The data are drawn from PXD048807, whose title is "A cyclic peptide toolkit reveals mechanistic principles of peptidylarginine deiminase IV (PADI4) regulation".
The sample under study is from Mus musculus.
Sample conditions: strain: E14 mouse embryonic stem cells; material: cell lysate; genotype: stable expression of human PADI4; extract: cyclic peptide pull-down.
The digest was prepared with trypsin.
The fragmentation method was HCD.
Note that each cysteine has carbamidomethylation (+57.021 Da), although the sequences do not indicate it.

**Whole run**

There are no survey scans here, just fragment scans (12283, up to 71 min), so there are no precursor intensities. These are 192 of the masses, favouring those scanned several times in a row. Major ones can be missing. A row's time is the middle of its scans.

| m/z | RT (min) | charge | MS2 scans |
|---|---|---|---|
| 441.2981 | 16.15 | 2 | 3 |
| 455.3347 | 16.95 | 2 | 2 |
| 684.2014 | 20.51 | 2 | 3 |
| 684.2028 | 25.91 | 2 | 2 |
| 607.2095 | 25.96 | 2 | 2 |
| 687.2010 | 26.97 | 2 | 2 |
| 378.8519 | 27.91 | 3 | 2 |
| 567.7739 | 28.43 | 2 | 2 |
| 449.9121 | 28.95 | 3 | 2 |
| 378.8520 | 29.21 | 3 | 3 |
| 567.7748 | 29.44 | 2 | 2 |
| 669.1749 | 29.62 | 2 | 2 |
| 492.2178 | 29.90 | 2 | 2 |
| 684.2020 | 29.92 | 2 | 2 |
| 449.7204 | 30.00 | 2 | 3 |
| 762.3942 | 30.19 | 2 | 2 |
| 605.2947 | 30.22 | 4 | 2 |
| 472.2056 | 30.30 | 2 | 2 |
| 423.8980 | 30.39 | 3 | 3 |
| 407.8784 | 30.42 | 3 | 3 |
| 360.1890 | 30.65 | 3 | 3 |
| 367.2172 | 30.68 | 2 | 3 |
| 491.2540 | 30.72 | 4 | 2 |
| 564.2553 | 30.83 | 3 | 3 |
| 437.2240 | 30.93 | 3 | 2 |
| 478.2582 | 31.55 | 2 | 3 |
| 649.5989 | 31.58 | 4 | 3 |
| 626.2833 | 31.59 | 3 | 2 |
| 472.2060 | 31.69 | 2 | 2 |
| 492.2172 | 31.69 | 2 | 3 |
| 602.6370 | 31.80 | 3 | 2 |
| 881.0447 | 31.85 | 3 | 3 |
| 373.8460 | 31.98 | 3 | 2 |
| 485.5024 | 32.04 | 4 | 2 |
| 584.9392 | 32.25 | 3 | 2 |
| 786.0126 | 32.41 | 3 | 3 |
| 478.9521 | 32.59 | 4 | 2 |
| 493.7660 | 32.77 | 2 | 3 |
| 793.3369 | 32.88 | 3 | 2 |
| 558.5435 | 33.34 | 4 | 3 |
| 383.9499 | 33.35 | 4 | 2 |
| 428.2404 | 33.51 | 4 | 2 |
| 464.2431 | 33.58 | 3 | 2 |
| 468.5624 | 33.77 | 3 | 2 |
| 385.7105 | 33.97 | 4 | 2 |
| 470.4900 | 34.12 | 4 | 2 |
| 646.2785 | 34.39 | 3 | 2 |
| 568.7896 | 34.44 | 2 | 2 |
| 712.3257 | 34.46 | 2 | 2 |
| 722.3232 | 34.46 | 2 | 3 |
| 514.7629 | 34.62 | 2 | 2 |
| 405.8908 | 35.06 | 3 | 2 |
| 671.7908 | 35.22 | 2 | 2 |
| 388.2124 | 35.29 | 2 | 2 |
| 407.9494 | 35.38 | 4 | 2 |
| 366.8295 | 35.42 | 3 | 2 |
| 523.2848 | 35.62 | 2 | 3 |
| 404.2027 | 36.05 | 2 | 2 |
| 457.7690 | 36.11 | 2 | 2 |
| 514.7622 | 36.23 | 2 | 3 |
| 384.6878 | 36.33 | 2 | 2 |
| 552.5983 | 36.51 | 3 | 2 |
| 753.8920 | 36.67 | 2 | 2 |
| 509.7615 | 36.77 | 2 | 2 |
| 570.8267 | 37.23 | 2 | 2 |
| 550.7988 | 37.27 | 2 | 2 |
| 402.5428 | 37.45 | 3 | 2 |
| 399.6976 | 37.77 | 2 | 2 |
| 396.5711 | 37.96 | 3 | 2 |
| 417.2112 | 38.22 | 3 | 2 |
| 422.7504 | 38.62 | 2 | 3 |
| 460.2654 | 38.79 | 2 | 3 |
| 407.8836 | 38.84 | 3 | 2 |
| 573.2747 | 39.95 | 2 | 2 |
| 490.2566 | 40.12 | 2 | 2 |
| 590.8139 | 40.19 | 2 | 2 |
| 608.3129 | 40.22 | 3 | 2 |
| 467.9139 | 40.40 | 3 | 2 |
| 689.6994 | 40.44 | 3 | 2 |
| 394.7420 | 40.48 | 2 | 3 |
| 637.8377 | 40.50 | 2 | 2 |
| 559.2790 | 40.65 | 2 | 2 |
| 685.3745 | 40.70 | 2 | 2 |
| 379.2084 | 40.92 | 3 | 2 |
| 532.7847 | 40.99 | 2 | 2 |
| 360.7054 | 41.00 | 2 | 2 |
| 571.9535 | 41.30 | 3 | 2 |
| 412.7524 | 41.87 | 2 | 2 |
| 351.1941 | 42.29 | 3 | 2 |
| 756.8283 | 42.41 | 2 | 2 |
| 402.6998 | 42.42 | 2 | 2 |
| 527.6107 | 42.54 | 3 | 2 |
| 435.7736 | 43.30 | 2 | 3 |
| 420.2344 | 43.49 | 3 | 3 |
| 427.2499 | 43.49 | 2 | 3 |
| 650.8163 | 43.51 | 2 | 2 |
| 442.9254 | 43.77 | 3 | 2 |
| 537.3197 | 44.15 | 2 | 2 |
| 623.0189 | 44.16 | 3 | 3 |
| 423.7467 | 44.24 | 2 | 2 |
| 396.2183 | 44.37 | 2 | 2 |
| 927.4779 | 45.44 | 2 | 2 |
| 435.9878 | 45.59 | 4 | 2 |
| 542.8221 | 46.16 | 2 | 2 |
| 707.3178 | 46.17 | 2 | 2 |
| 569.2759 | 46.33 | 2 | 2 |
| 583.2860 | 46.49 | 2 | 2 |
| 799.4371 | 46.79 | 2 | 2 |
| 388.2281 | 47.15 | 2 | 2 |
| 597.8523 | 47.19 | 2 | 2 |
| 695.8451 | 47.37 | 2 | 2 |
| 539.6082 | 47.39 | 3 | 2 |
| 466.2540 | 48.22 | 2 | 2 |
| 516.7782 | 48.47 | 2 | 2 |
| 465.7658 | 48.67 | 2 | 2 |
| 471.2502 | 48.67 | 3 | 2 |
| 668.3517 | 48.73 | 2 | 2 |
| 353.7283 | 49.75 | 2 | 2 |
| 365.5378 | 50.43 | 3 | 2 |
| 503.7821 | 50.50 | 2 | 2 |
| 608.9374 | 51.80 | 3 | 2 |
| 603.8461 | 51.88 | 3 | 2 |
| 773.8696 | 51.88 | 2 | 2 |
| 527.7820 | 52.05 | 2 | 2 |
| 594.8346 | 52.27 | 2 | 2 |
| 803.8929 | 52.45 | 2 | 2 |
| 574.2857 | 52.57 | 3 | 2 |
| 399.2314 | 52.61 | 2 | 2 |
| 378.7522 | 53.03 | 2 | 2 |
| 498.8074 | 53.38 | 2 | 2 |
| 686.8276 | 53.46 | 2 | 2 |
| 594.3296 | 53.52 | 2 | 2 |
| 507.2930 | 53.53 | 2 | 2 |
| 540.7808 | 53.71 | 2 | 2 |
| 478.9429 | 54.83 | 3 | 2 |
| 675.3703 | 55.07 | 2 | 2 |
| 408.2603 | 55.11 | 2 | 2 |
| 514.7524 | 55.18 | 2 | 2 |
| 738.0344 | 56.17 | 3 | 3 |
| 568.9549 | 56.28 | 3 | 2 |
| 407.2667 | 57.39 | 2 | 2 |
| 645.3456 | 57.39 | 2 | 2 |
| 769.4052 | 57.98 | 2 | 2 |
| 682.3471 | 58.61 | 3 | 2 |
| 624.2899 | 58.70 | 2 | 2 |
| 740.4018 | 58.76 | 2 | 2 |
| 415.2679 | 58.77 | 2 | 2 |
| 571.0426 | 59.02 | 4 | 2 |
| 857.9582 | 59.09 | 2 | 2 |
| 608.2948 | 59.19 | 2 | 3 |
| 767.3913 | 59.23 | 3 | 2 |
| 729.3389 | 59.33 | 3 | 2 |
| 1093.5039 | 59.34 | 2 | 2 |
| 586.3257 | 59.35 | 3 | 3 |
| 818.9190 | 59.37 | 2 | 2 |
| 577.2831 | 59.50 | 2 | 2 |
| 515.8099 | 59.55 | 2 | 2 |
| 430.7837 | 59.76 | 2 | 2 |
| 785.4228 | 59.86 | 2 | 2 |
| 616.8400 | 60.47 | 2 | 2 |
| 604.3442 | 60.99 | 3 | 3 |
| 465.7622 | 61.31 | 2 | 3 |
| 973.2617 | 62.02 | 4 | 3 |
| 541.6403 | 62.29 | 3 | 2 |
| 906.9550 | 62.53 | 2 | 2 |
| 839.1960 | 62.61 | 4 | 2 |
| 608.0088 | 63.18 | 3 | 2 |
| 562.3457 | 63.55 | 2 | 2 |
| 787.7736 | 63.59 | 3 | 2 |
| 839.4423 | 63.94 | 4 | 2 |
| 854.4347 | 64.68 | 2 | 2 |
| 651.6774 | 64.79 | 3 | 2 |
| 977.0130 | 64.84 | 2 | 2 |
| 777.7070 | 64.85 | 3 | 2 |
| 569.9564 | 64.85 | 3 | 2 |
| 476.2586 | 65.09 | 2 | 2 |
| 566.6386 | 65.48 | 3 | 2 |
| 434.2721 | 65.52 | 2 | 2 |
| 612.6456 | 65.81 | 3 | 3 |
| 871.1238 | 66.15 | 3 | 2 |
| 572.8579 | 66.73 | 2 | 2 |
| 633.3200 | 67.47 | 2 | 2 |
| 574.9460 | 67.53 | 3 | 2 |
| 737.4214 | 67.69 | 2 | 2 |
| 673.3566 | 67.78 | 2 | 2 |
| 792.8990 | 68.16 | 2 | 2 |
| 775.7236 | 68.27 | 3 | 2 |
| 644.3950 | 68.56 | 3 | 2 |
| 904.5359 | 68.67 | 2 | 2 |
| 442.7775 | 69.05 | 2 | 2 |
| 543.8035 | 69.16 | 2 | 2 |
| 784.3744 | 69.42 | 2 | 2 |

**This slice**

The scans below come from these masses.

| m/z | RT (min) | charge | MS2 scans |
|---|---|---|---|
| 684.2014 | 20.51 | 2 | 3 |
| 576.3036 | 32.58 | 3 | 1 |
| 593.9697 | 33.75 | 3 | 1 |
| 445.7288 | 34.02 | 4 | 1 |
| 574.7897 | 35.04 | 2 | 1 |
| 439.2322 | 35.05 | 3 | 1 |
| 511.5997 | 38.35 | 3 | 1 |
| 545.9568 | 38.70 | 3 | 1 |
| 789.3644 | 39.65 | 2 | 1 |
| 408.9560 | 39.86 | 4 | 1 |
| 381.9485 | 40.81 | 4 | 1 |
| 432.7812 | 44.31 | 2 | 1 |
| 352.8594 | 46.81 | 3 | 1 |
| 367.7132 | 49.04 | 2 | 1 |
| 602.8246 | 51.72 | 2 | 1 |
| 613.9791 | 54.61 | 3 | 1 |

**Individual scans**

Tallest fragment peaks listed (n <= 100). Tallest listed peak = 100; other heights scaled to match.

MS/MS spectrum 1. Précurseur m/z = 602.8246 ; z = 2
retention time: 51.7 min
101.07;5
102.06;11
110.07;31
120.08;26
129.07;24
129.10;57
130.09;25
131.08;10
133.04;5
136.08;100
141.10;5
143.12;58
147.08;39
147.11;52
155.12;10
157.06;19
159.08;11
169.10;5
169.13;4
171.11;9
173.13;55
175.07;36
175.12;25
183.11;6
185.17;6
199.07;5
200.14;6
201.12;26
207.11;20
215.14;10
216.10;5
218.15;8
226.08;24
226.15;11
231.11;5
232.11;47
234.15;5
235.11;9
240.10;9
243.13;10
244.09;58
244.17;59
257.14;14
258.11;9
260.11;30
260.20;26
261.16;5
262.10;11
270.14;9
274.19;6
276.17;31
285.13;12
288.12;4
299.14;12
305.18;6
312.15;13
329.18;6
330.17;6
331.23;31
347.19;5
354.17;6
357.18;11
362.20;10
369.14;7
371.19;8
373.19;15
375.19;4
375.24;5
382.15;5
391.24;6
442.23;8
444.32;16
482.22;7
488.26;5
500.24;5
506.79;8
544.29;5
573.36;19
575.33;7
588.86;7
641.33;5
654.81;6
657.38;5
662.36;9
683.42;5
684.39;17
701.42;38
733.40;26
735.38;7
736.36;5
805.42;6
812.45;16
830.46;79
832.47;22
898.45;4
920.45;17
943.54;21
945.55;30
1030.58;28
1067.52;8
What each peak is:
101.07,imm. Q
102.06,imm. E
129.10,y1-H2O
130.09,y1-NH3
147.08,a2
147.11,y1
157.06,b2-H2O
175.07,b2
244.09,b3-H2O
260.20,y2
262.10,b3
312.15,internal SLE-H2O
330.17,internal SLE
331.23,y3
347.19,a4
357.18,b4-H2O
371.19,internal LEQ
375.19,b4
442.23,internal QELA
444.32,y4
500.24,internal LEQE
506.79,y9-H2O++
573.36,y5
683.42,y6-H2O
684.39,y6-NH3
701.42,y6
812.45,y7-H2O
830.46,y7
943.54,y8
1030.58,y9
Ranked matches:
- SSSLEQELALK 99%

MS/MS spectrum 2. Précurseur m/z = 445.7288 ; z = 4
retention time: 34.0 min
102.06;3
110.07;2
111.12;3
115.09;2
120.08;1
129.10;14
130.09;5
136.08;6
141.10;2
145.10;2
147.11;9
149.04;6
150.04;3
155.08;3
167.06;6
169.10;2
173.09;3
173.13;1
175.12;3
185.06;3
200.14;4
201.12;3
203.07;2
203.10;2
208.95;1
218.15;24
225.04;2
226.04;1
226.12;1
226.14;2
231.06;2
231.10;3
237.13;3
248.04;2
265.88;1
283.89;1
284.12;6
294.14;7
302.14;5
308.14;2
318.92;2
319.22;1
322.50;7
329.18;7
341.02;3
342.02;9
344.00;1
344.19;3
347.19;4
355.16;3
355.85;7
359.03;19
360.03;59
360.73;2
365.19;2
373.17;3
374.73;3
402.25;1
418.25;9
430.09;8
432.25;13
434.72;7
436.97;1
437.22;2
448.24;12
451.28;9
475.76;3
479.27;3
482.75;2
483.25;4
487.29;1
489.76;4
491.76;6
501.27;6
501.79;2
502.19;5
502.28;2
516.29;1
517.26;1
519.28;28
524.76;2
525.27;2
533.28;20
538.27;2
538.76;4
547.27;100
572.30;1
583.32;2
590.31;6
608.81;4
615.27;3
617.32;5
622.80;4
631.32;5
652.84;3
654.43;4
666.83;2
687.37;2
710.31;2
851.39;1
What each peak is:
102.06,imm. E
129.10,y1-H2O
130.09,y1-NH3
141.10,internal PA-CO
145.10,internal AT-CO
147.11,y1
155.08,internal AT-H2O
169.10,internal PA
173.09,internal AT
200.14,y2-H2O
201.12,y2-NH3
203.07,a2
203.10,internal TE-CO
218.15,y2
226.12,internal PQ
231.06,b2
231.10,internal TE
284.12,internal ATE-H2O
302.14,internal ATE
308.14,b5++
322.50,b8+++
329.18,y3-H2O
344.19,y7++
347.19,y3
365.19,b9+++
373.17,internal AATE
434.72,b7++
448.24,y4
479.27,internal PRPQ
483.25,b8++
501.27,y5-H2O
502.19,b4
519.28,y5
538.27,b9-H2O++
538.76,b9-NH3++
547.27,b9++
572.30,y6-H2O
583.32,y11++
590.31,y6
615.27,b5
622.80,b11-NH3++
631.32,b11++
666.83,b12++
687.37,y7
851.39,b7-NH3
Ranked matches:
- DDDRIPRPQPAATEAK 99%

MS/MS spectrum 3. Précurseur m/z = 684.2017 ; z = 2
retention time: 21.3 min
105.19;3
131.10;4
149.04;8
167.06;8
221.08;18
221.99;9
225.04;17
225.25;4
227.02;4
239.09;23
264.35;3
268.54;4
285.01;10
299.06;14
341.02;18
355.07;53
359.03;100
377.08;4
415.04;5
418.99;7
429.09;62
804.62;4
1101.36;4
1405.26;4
What each peak is: none made
Ranked matches: none found

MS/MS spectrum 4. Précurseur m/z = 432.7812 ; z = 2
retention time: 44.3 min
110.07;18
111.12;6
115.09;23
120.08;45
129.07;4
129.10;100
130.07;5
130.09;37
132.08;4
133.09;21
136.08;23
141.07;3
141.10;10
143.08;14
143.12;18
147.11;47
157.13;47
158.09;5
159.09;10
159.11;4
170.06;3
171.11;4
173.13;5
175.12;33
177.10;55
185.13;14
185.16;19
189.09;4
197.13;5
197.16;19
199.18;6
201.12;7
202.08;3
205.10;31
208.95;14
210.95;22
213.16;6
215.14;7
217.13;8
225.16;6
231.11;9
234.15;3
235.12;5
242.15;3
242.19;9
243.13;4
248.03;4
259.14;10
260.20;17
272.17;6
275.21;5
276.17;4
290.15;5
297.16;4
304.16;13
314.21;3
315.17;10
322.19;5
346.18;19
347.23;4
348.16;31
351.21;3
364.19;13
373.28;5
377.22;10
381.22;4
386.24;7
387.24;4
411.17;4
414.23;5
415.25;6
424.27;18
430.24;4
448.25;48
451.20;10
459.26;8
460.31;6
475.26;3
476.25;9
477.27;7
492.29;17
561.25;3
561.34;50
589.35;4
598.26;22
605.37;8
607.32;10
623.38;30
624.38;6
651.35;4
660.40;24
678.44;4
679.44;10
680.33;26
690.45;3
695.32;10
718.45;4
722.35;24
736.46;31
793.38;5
What each peak is:
129.10,y1-H2O
130.09,y1-NH3
136.08,imm. Y
147.11,y1
225.16,b2-NH3
242.19,b2
260.20,y2
373.28,y3
387.24,b3-H2O
424.27,precursor-NH3++
460.31,y4
475.26,b4-NH3
605.37,b5
623.38,y5
718.45,b6
736.46,y6
Ranked matches:
- KLYSLLK 99%

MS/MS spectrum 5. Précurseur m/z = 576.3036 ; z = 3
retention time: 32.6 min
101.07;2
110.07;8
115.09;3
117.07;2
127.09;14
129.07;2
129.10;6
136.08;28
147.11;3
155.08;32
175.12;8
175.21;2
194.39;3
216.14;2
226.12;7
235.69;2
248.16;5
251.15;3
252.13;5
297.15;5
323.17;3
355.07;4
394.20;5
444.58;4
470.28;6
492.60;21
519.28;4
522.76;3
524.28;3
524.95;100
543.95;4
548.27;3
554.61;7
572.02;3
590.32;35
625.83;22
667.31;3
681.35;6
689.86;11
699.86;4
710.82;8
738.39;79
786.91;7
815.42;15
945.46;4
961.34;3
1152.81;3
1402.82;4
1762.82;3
What each peak is:
101.07,imm. Q
127.09,a2
155.08,b2
175.12,y1
226.12,internal PQ
252.13,b3
297.15,internal PQA
323.17,internal PPQ
394.20,internal PPQA
470.28,y4
492.60,y14+++
524.95,y15+++
543.95,y16+++
548.27,b6
590.32,y11++
625.83,y12++
681.35,y13-NH3++
689.86,y13++
738.39,y14++
786.91,y15++
815.42,y16++
Ranked matches:
- PGPPQAPQGSSPRPPTR 90%

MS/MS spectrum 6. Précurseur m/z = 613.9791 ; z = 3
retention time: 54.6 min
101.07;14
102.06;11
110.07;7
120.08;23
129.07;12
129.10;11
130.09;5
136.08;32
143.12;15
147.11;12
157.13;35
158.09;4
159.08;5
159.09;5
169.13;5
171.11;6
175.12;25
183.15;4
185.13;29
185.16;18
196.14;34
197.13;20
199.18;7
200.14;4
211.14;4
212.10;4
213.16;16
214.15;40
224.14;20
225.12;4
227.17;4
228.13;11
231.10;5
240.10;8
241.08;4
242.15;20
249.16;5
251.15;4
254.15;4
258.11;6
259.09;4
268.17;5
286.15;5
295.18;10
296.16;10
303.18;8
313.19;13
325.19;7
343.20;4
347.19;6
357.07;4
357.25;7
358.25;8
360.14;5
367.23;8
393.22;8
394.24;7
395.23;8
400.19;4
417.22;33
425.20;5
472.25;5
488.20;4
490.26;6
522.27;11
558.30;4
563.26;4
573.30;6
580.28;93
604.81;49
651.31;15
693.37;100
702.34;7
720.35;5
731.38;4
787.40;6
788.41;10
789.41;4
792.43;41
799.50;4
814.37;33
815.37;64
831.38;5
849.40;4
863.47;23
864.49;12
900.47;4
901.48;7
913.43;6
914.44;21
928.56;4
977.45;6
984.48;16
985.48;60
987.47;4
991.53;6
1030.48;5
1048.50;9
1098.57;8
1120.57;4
What each peak is:
101.07,imm. Q
102.06,imm. E
120.08,imm. F
136.08,imm. Y
143.12,internal AV-CO
157.13,a2
158.09,y1-NH3
159.08,internal AS
171.11,internal AV
175.12,y1
185.13,b2
185.16,internal VL-CO
213.16,internal VL
231.10,internal TE
240.10,internal EQ-H2O
241.08,internal EE-H2O
254.15,b3-H2O
258.11,internal EQ
259.09,internal EE
286.15,y2-NH3
303.18,y2
325.19,b4-H2O
343.20,b4
347.19,y5++
360.14,internal TEE
400.19,y3-NH3
417.22,y3
472.25,b5-H2O
488.20,internal TEEQ
490.26,b5
563.26,y4-NH3
573.30,b6-H2O
580.28,y4
693.37,y5
702.34,b7-H2O
720.35,b7
792.43,y6
831.38,b8-H2O
849.40,b8
863.47,y7
977.45,b9
991.53,y8
1030.48,b10-H2O
1048.50,b10
1120.57,y9
Ranked matches:
- LASAFTEEQAVLYNQR 99%
Probably mixed in: QLAVYEEFAR, charge 2, m/z 613.31; its peaks: b2 242.15, b3 313.19, y3 393.22, y4 522.27, y5 651.31, y6 814.37, y8 984.48

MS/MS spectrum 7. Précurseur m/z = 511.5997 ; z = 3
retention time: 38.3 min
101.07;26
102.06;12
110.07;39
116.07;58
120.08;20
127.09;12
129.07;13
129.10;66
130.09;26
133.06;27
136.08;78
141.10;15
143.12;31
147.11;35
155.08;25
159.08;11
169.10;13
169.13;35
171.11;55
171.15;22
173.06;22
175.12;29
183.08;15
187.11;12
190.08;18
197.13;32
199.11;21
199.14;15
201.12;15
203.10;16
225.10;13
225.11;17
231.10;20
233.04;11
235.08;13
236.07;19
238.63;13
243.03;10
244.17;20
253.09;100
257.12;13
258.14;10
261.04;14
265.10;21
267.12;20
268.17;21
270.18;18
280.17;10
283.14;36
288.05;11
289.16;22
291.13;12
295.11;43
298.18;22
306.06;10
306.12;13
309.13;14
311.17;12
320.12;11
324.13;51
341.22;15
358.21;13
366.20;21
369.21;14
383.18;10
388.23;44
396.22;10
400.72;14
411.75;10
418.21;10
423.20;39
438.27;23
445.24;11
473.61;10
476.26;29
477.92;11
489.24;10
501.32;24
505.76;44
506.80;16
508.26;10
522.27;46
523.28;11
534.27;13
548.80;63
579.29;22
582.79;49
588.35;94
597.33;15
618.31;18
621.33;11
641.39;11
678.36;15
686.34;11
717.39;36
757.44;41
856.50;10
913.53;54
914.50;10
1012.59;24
What each peak is:
110.07,imm. H
120.08,imm. F
129.10,y1-H2O
130.09,y1-NH3
147.11,y1
171.11,a2
199.11,b2
270.18,a3
280.17,b3-H2O
298.18,b3
358.21,y3
369.21,b4
445.24,y4
477.92,y14+++
505.76,y9++
523.28,b6
534.27,y10++
579.29,b12-H2O++
582.79,y11++
618.31,y12++
717.39,b8
Ranked matches:
- TPVAPGPPSHFSPNK 99%
Probably mixed in: DHAVVVGVYRPPPK, charge 3, m/z 511.96; its peaks: y2 244.17, b2 253.09, b3 324.13, y3 341.22, b4 423.20, y4 438.27, b5 522.27, b6 621.33, b7 678.36, y6 757.44, y9 1012.59

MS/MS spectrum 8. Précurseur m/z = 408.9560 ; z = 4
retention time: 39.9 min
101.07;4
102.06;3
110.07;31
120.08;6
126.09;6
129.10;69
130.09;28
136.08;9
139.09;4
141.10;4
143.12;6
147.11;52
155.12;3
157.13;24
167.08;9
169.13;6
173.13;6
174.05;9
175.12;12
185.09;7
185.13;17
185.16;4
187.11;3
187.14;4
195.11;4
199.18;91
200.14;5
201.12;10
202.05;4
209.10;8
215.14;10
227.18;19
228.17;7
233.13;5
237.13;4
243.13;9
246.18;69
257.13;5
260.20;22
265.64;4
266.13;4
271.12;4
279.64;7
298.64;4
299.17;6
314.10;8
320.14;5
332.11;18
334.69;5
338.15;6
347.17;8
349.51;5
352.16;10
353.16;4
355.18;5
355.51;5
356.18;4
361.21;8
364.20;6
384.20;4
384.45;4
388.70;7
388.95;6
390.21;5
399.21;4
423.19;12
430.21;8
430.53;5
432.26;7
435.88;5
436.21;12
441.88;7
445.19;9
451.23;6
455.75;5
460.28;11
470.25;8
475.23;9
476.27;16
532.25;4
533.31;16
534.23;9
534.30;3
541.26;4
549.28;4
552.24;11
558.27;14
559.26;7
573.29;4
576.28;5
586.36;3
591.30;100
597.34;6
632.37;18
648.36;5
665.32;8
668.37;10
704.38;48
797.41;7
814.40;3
What each peak is:
101.07,imm. Q
102.06,imm. E
110.07,imm. H
129.10,y1-H2O
130.09,y1-NH3
147.11,y1
228.17,y2-H2O
246.18,y2
279.64,b4-H2O++
299.17,y5++
320.14,internal EAH-H2O
334.69,y6++
338.15,internal EAH
347.17,b2
352.16,internal HVD
353.16,b5-H2O++
390.21,y7-H2O++
399.21,y7++
451.23,internal IEAH
455.75,y8++
460.28,y4
475.23,b3
558.27,b4-H2O
576.28,b4
597.34,y5
668.37,y6
797.41,y7
Ranked matches:
- KW(diox)QTM(ox)IEAHVDVK 80%

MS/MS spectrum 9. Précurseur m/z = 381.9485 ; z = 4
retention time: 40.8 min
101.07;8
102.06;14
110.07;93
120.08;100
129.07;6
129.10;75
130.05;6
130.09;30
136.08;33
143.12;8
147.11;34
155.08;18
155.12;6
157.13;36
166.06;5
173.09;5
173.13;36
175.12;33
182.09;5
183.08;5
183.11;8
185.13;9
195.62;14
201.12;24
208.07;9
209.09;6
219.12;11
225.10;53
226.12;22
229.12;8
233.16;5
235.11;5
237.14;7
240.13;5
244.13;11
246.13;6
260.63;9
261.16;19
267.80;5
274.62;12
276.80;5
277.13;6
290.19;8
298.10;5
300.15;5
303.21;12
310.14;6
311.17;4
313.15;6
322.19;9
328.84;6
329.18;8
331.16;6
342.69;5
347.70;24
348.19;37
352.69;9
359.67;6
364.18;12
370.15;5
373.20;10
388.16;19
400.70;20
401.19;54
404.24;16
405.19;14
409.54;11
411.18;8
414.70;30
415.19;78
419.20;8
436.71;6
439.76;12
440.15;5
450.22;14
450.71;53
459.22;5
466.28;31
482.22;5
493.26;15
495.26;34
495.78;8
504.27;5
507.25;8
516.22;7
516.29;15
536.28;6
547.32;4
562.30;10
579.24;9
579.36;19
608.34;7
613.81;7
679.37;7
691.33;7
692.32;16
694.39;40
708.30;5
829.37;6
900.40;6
What each peak is:
101.07,a1
110.07,imm. H
120.08,imm. F
129.10,y1-H2O
130.09,y1-NH3
147.11,y1
157.13,internal AI-CO
182.09,b2-H2O
183.08,b2-NH3
185.13,internal AI
235.11,internal FS
244.13,y2-NH3
261.16,y2
298.10,internal HC
322.19,internal IHA
331.16,y3-NH3
348.19,y3
409.54,y10+++
411.18,internal HCI
414.70,b7-H2O++
415.19,b7-NH3++
419.20,b4-NH3
450.22,b8-H2O++
450.71,b8-NH3++
459.22,b8++
482.22,internal CIHA
495.26,y4
507.25,b9-NH3++
536.28,y9-H2O++
579.24,b5-NH3
608.34,y5
613.81,y10++
679.37,y6
691.33,b6-H2O
692.32,b6-NH3
829.37,b7-NH3
900.40,b8-NH3
Ranked matches:
- QAVHCIHAIFSNK 99%

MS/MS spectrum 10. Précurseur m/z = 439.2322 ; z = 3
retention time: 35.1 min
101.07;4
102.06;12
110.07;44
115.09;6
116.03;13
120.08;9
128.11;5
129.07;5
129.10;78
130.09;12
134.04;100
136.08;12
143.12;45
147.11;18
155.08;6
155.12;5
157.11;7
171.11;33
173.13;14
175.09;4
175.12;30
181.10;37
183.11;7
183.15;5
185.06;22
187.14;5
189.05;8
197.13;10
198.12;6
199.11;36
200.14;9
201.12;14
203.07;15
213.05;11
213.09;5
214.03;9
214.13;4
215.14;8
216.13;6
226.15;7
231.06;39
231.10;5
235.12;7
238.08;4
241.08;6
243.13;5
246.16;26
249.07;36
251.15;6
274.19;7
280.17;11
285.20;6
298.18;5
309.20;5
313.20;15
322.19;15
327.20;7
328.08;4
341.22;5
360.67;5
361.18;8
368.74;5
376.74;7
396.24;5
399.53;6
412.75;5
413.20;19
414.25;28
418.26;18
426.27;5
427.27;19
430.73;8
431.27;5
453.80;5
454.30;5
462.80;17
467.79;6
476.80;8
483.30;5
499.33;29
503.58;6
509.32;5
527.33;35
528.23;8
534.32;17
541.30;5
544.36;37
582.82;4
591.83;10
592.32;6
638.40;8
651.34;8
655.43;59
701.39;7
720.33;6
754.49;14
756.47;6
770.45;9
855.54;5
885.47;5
What each peak is:
116.03,y1-H2O
134.04,y1
214.13,b2
231.06,y2-H2O
249.07,y2
280.17,internal PTV-H2O
285.20,a3
298.18,internal PTV
313.20,b3
327.20,internal KPT
376.74,b7++
396.24,b4-H2O
413.20,internal PTVD
414.25,b4
418.26,b8-H2O++
426.27,internal KPTV
427.27,b8++
467.79,b9-H2O++
476.80,b9++
499.33,a5
509.32,b5-H2O
527.33,b5
528.23,internal PTVDD
534.32,b10++
582.82,b11-H2O++
591.83,b11++
638.40,b6-NH3
655.43,b6
Ranked matches:
- RGVTIKPTVDDD 99%

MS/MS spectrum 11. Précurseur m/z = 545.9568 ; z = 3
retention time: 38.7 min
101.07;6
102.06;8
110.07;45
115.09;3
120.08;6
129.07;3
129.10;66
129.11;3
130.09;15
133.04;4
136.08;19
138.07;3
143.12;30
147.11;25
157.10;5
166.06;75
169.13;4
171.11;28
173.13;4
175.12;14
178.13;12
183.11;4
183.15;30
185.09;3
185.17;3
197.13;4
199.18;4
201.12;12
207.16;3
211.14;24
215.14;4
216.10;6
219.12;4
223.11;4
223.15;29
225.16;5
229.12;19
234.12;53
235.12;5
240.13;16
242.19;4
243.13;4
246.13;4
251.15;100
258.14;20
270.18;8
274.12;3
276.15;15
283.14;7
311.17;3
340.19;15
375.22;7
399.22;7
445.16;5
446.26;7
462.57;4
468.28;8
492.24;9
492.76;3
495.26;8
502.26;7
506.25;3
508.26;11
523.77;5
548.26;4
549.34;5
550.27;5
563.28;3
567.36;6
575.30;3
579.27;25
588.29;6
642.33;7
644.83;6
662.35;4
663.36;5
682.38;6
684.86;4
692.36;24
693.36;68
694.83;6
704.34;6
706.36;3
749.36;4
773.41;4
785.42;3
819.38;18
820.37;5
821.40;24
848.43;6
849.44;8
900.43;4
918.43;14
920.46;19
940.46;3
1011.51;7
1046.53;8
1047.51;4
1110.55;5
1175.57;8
What each peak is:
102.06,imm. E
110.07,imm. H
129.10,y1-H2O
130.09,y1-NH3
147.11,y1
223.15,a2
251.15,b2
258.14,y2-H2O
276.15,y2
340.19,internal PLE
375.22,y3
445.16,internal DEEA
446.26,y4
462.57,y12+++
468.28,internal PLEK
508.26,y13+++
523.77,y9++
575.30,y5
588.29,y10++
644.83,y11++
682.38,internal PLEKVD
684.86,y12-NH3++
693.36,y12++
704.34,y6
819.38,y7
900.43,y8-H2O
918.43,y8
1046.53,y9
1175.57,y10
Ranked matches:
- IHPLEKVDEEAVEK 99%

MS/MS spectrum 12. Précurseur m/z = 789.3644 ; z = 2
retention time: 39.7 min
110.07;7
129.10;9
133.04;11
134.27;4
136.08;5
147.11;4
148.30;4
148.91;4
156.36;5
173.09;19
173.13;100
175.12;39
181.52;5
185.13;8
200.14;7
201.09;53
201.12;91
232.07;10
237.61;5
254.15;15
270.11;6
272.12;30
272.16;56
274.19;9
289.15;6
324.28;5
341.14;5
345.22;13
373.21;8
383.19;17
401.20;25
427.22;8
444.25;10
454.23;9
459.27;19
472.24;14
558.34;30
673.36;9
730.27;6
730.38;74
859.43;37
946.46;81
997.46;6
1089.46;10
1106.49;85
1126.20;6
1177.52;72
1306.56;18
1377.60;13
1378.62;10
What each peak is:
133.04,imm. C(cam)
173.09,internal AE-CO
173.13,a2
175.12,y1
185.13,internal LA
201.09,internal AE
201.12,b2
232.07,internal AC
254.15,b3-H2O
272.12,internal AEA
272.16,b3
274.19,y2
345.22,y3
373.21,a4
383.19,b4-H2O
401.20,b4
444.25,a5
454.23,b5-H2O
459.27,y4
472.24,b5
558.34,y5
673.36,y6
730.38,y7
859.43,y8
946.46,y9
1089.46,y10-NH3
1106.49,y10
1177.52,y11
1306.56,y12
1377.60,y13
Ranked matches:
- SLAEACSEGDVNAVR 99%

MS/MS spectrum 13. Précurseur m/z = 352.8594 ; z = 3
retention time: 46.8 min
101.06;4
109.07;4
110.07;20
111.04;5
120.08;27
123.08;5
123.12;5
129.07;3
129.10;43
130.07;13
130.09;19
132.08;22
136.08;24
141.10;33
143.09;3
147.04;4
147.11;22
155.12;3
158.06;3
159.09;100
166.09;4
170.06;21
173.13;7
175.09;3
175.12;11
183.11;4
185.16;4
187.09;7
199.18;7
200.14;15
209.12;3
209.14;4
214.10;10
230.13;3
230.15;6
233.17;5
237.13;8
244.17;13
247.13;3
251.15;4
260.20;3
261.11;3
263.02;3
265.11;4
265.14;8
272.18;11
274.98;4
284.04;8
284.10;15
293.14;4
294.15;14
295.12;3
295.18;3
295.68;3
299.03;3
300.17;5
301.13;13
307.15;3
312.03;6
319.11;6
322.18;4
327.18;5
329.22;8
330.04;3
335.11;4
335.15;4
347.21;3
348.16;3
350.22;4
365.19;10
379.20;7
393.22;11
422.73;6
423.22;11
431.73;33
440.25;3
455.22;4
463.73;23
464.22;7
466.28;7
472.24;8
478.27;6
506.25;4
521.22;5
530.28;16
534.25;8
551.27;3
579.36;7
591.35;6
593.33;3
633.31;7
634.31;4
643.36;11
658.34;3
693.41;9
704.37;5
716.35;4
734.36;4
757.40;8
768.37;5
What each peak is:
110.07,imm. H
129.10,y1-H2O
130.09,y1-NH3
147.11,y1
159.09,imm. W
230.15,y2-CH4SO
272.18,a2
294.15,y2
300.17,b2
322.18,y5++
329.22,y3-CH4SO
347.21,y6-CH4SO++
350.22,internal LHV
365.19,internal NLH
379.20,y6++
393.22,y3
440.25,y7-CH4SO++
463.73,y7-NH3++
466.28,y4-CH4SO
472.24,y7++
530.28,y4
579.36,y5-CH4SO
643.36,y5
693.41,y6-CH4SO
757.40,y6
Ranked matches:
- LWNLHVM(ox)K 99%

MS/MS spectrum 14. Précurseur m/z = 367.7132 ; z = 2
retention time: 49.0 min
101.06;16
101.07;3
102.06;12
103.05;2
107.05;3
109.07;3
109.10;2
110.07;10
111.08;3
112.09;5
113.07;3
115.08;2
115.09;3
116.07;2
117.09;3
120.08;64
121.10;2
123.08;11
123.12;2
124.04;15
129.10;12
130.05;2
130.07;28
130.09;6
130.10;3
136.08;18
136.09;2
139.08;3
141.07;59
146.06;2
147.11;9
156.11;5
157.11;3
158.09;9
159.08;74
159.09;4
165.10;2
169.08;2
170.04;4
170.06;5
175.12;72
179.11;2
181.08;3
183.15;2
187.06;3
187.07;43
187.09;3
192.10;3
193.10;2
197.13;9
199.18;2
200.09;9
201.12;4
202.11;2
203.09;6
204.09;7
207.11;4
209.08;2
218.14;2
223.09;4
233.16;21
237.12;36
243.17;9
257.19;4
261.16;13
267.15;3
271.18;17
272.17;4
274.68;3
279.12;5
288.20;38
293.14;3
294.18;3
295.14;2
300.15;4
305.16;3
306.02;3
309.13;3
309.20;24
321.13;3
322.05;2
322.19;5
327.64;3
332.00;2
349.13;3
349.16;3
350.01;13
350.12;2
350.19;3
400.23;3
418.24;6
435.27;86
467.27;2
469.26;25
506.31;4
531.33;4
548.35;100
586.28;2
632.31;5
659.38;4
What each peak is: none made
Ranked matches: unknown

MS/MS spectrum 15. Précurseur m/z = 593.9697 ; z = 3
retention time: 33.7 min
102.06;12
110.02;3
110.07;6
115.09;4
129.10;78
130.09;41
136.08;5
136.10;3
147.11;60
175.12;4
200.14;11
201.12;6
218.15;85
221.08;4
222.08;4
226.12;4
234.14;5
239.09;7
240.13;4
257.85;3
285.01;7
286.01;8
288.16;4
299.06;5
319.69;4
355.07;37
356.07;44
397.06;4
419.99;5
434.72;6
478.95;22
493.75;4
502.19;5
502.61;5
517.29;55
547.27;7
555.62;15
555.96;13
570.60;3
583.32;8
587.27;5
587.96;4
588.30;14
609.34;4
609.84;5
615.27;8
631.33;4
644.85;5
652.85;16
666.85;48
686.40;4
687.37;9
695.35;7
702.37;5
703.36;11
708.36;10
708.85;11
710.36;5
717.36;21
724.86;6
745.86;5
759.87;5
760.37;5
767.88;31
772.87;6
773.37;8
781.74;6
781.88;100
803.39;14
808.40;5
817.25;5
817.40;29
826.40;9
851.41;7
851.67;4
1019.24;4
Same neutral mass as scan 2, at another charge and at about the same time. The peaks in common include that scan's b4, b5, b7++, b9++, y1, y2, y7 and y11++.
What each peak is:
102.06,imm. E
129.10,y1-H2O
130.09,y1-NH3
147.11,y1
200.14,y2-H2O
201.12,y2-NH3
218.15,y2
226.12,internal PQ
240.13,internal PAA
434.72,b7++
478.95,y13+++
502.19,b4
517.29,y14+++
547.27,b9++
583.32,y11++
587.96,precursor-H2O+++
588.30,precursor-NH3+++
615.27,b5
687.37,y7
708.36,b13-H2O++
708.85,b13-NH3++
717.36,b13++
772.87,b14-H2O++
773.37,b14-NH3++
781.88,b14++
808.40,b15-H2O++
817.40,b15++
Ranked matches:
- DDDRIPRPQPAATEAK 99%

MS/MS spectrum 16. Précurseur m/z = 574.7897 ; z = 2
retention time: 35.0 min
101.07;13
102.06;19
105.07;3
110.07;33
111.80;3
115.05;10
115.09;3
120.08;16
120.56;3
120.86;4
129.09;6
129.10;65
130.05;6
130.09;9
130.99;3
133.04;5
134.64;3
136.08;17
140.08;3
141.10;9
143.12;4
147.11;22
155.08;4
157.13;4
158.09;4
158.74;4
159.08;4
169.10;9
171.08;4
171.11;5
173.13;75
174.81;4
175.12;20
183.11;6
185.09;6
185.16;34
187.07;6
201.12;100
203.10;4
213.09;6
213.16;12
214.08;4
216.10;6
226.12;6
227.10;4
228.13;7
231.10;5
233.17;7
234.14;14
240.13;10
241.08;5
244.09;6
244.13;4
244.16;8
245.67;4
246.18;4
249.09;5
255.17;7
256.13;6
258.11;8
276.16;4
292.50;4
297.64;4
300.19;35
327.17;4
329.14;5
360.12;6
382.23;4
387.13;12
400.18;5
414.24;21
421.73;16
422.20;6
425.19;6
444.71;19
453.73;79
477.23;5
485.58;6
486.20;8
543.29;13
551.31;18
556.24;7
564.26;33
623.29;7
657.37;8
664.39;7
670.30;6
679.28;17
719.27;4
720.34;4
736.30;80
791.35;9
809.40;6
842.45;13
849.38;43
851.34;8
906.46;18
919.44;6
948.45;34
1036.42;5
What each peak is:
133.04,imm. C(cam)
158.09,y1-NH3
173.13,a2
175.12,y1
183.11,b2-H2O
201.12,b2
300.19,b3
425.19,y8++
564.26,y5
679.28,y6
719.27,y7-NH3
736.30,y7
849.38,y8
948.45,y9
Ranked matches:
- TVVIGN(deam)GTACR 99%

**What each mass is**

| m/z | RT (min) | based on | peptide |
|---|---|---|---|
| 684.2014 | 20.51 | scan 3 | unassigned |
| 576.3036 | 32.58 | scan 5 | PGPPQAPQGSSPRPPTR |
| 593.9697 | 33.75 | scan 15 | DDDRIPRPQPAATEAK |
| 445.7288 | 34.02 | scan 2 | DDDRIPRPQPAATEAK |
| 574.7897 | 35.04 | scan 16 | TVVIGN(deam)GTACR |
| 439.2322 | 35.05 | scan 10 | RGVTIKPTVDDD |
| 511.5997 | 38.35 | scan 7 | TPVAPGPPSHFSPNK |
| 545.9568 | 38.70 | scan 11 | IHPLEKVDEEAVEK |
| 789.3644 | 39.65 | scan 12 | SLAEACSEGDVNAVR |
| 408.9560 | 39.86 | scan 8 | KW(diox)QTM(ox)IEAHVDVK (uncertain) |
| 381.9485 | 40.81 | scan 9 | QAVHCIHAIFSNK |
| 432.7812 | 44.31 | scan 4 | KLYSLLK |
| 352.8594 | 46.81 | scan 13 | LWNLHVM(ox)K |
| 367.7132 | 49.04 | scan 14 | unassigned |
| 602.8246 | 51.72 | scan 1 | SSSLEQELALK |
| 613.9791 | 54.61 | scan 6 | LASAFTEEQAVLYNQR |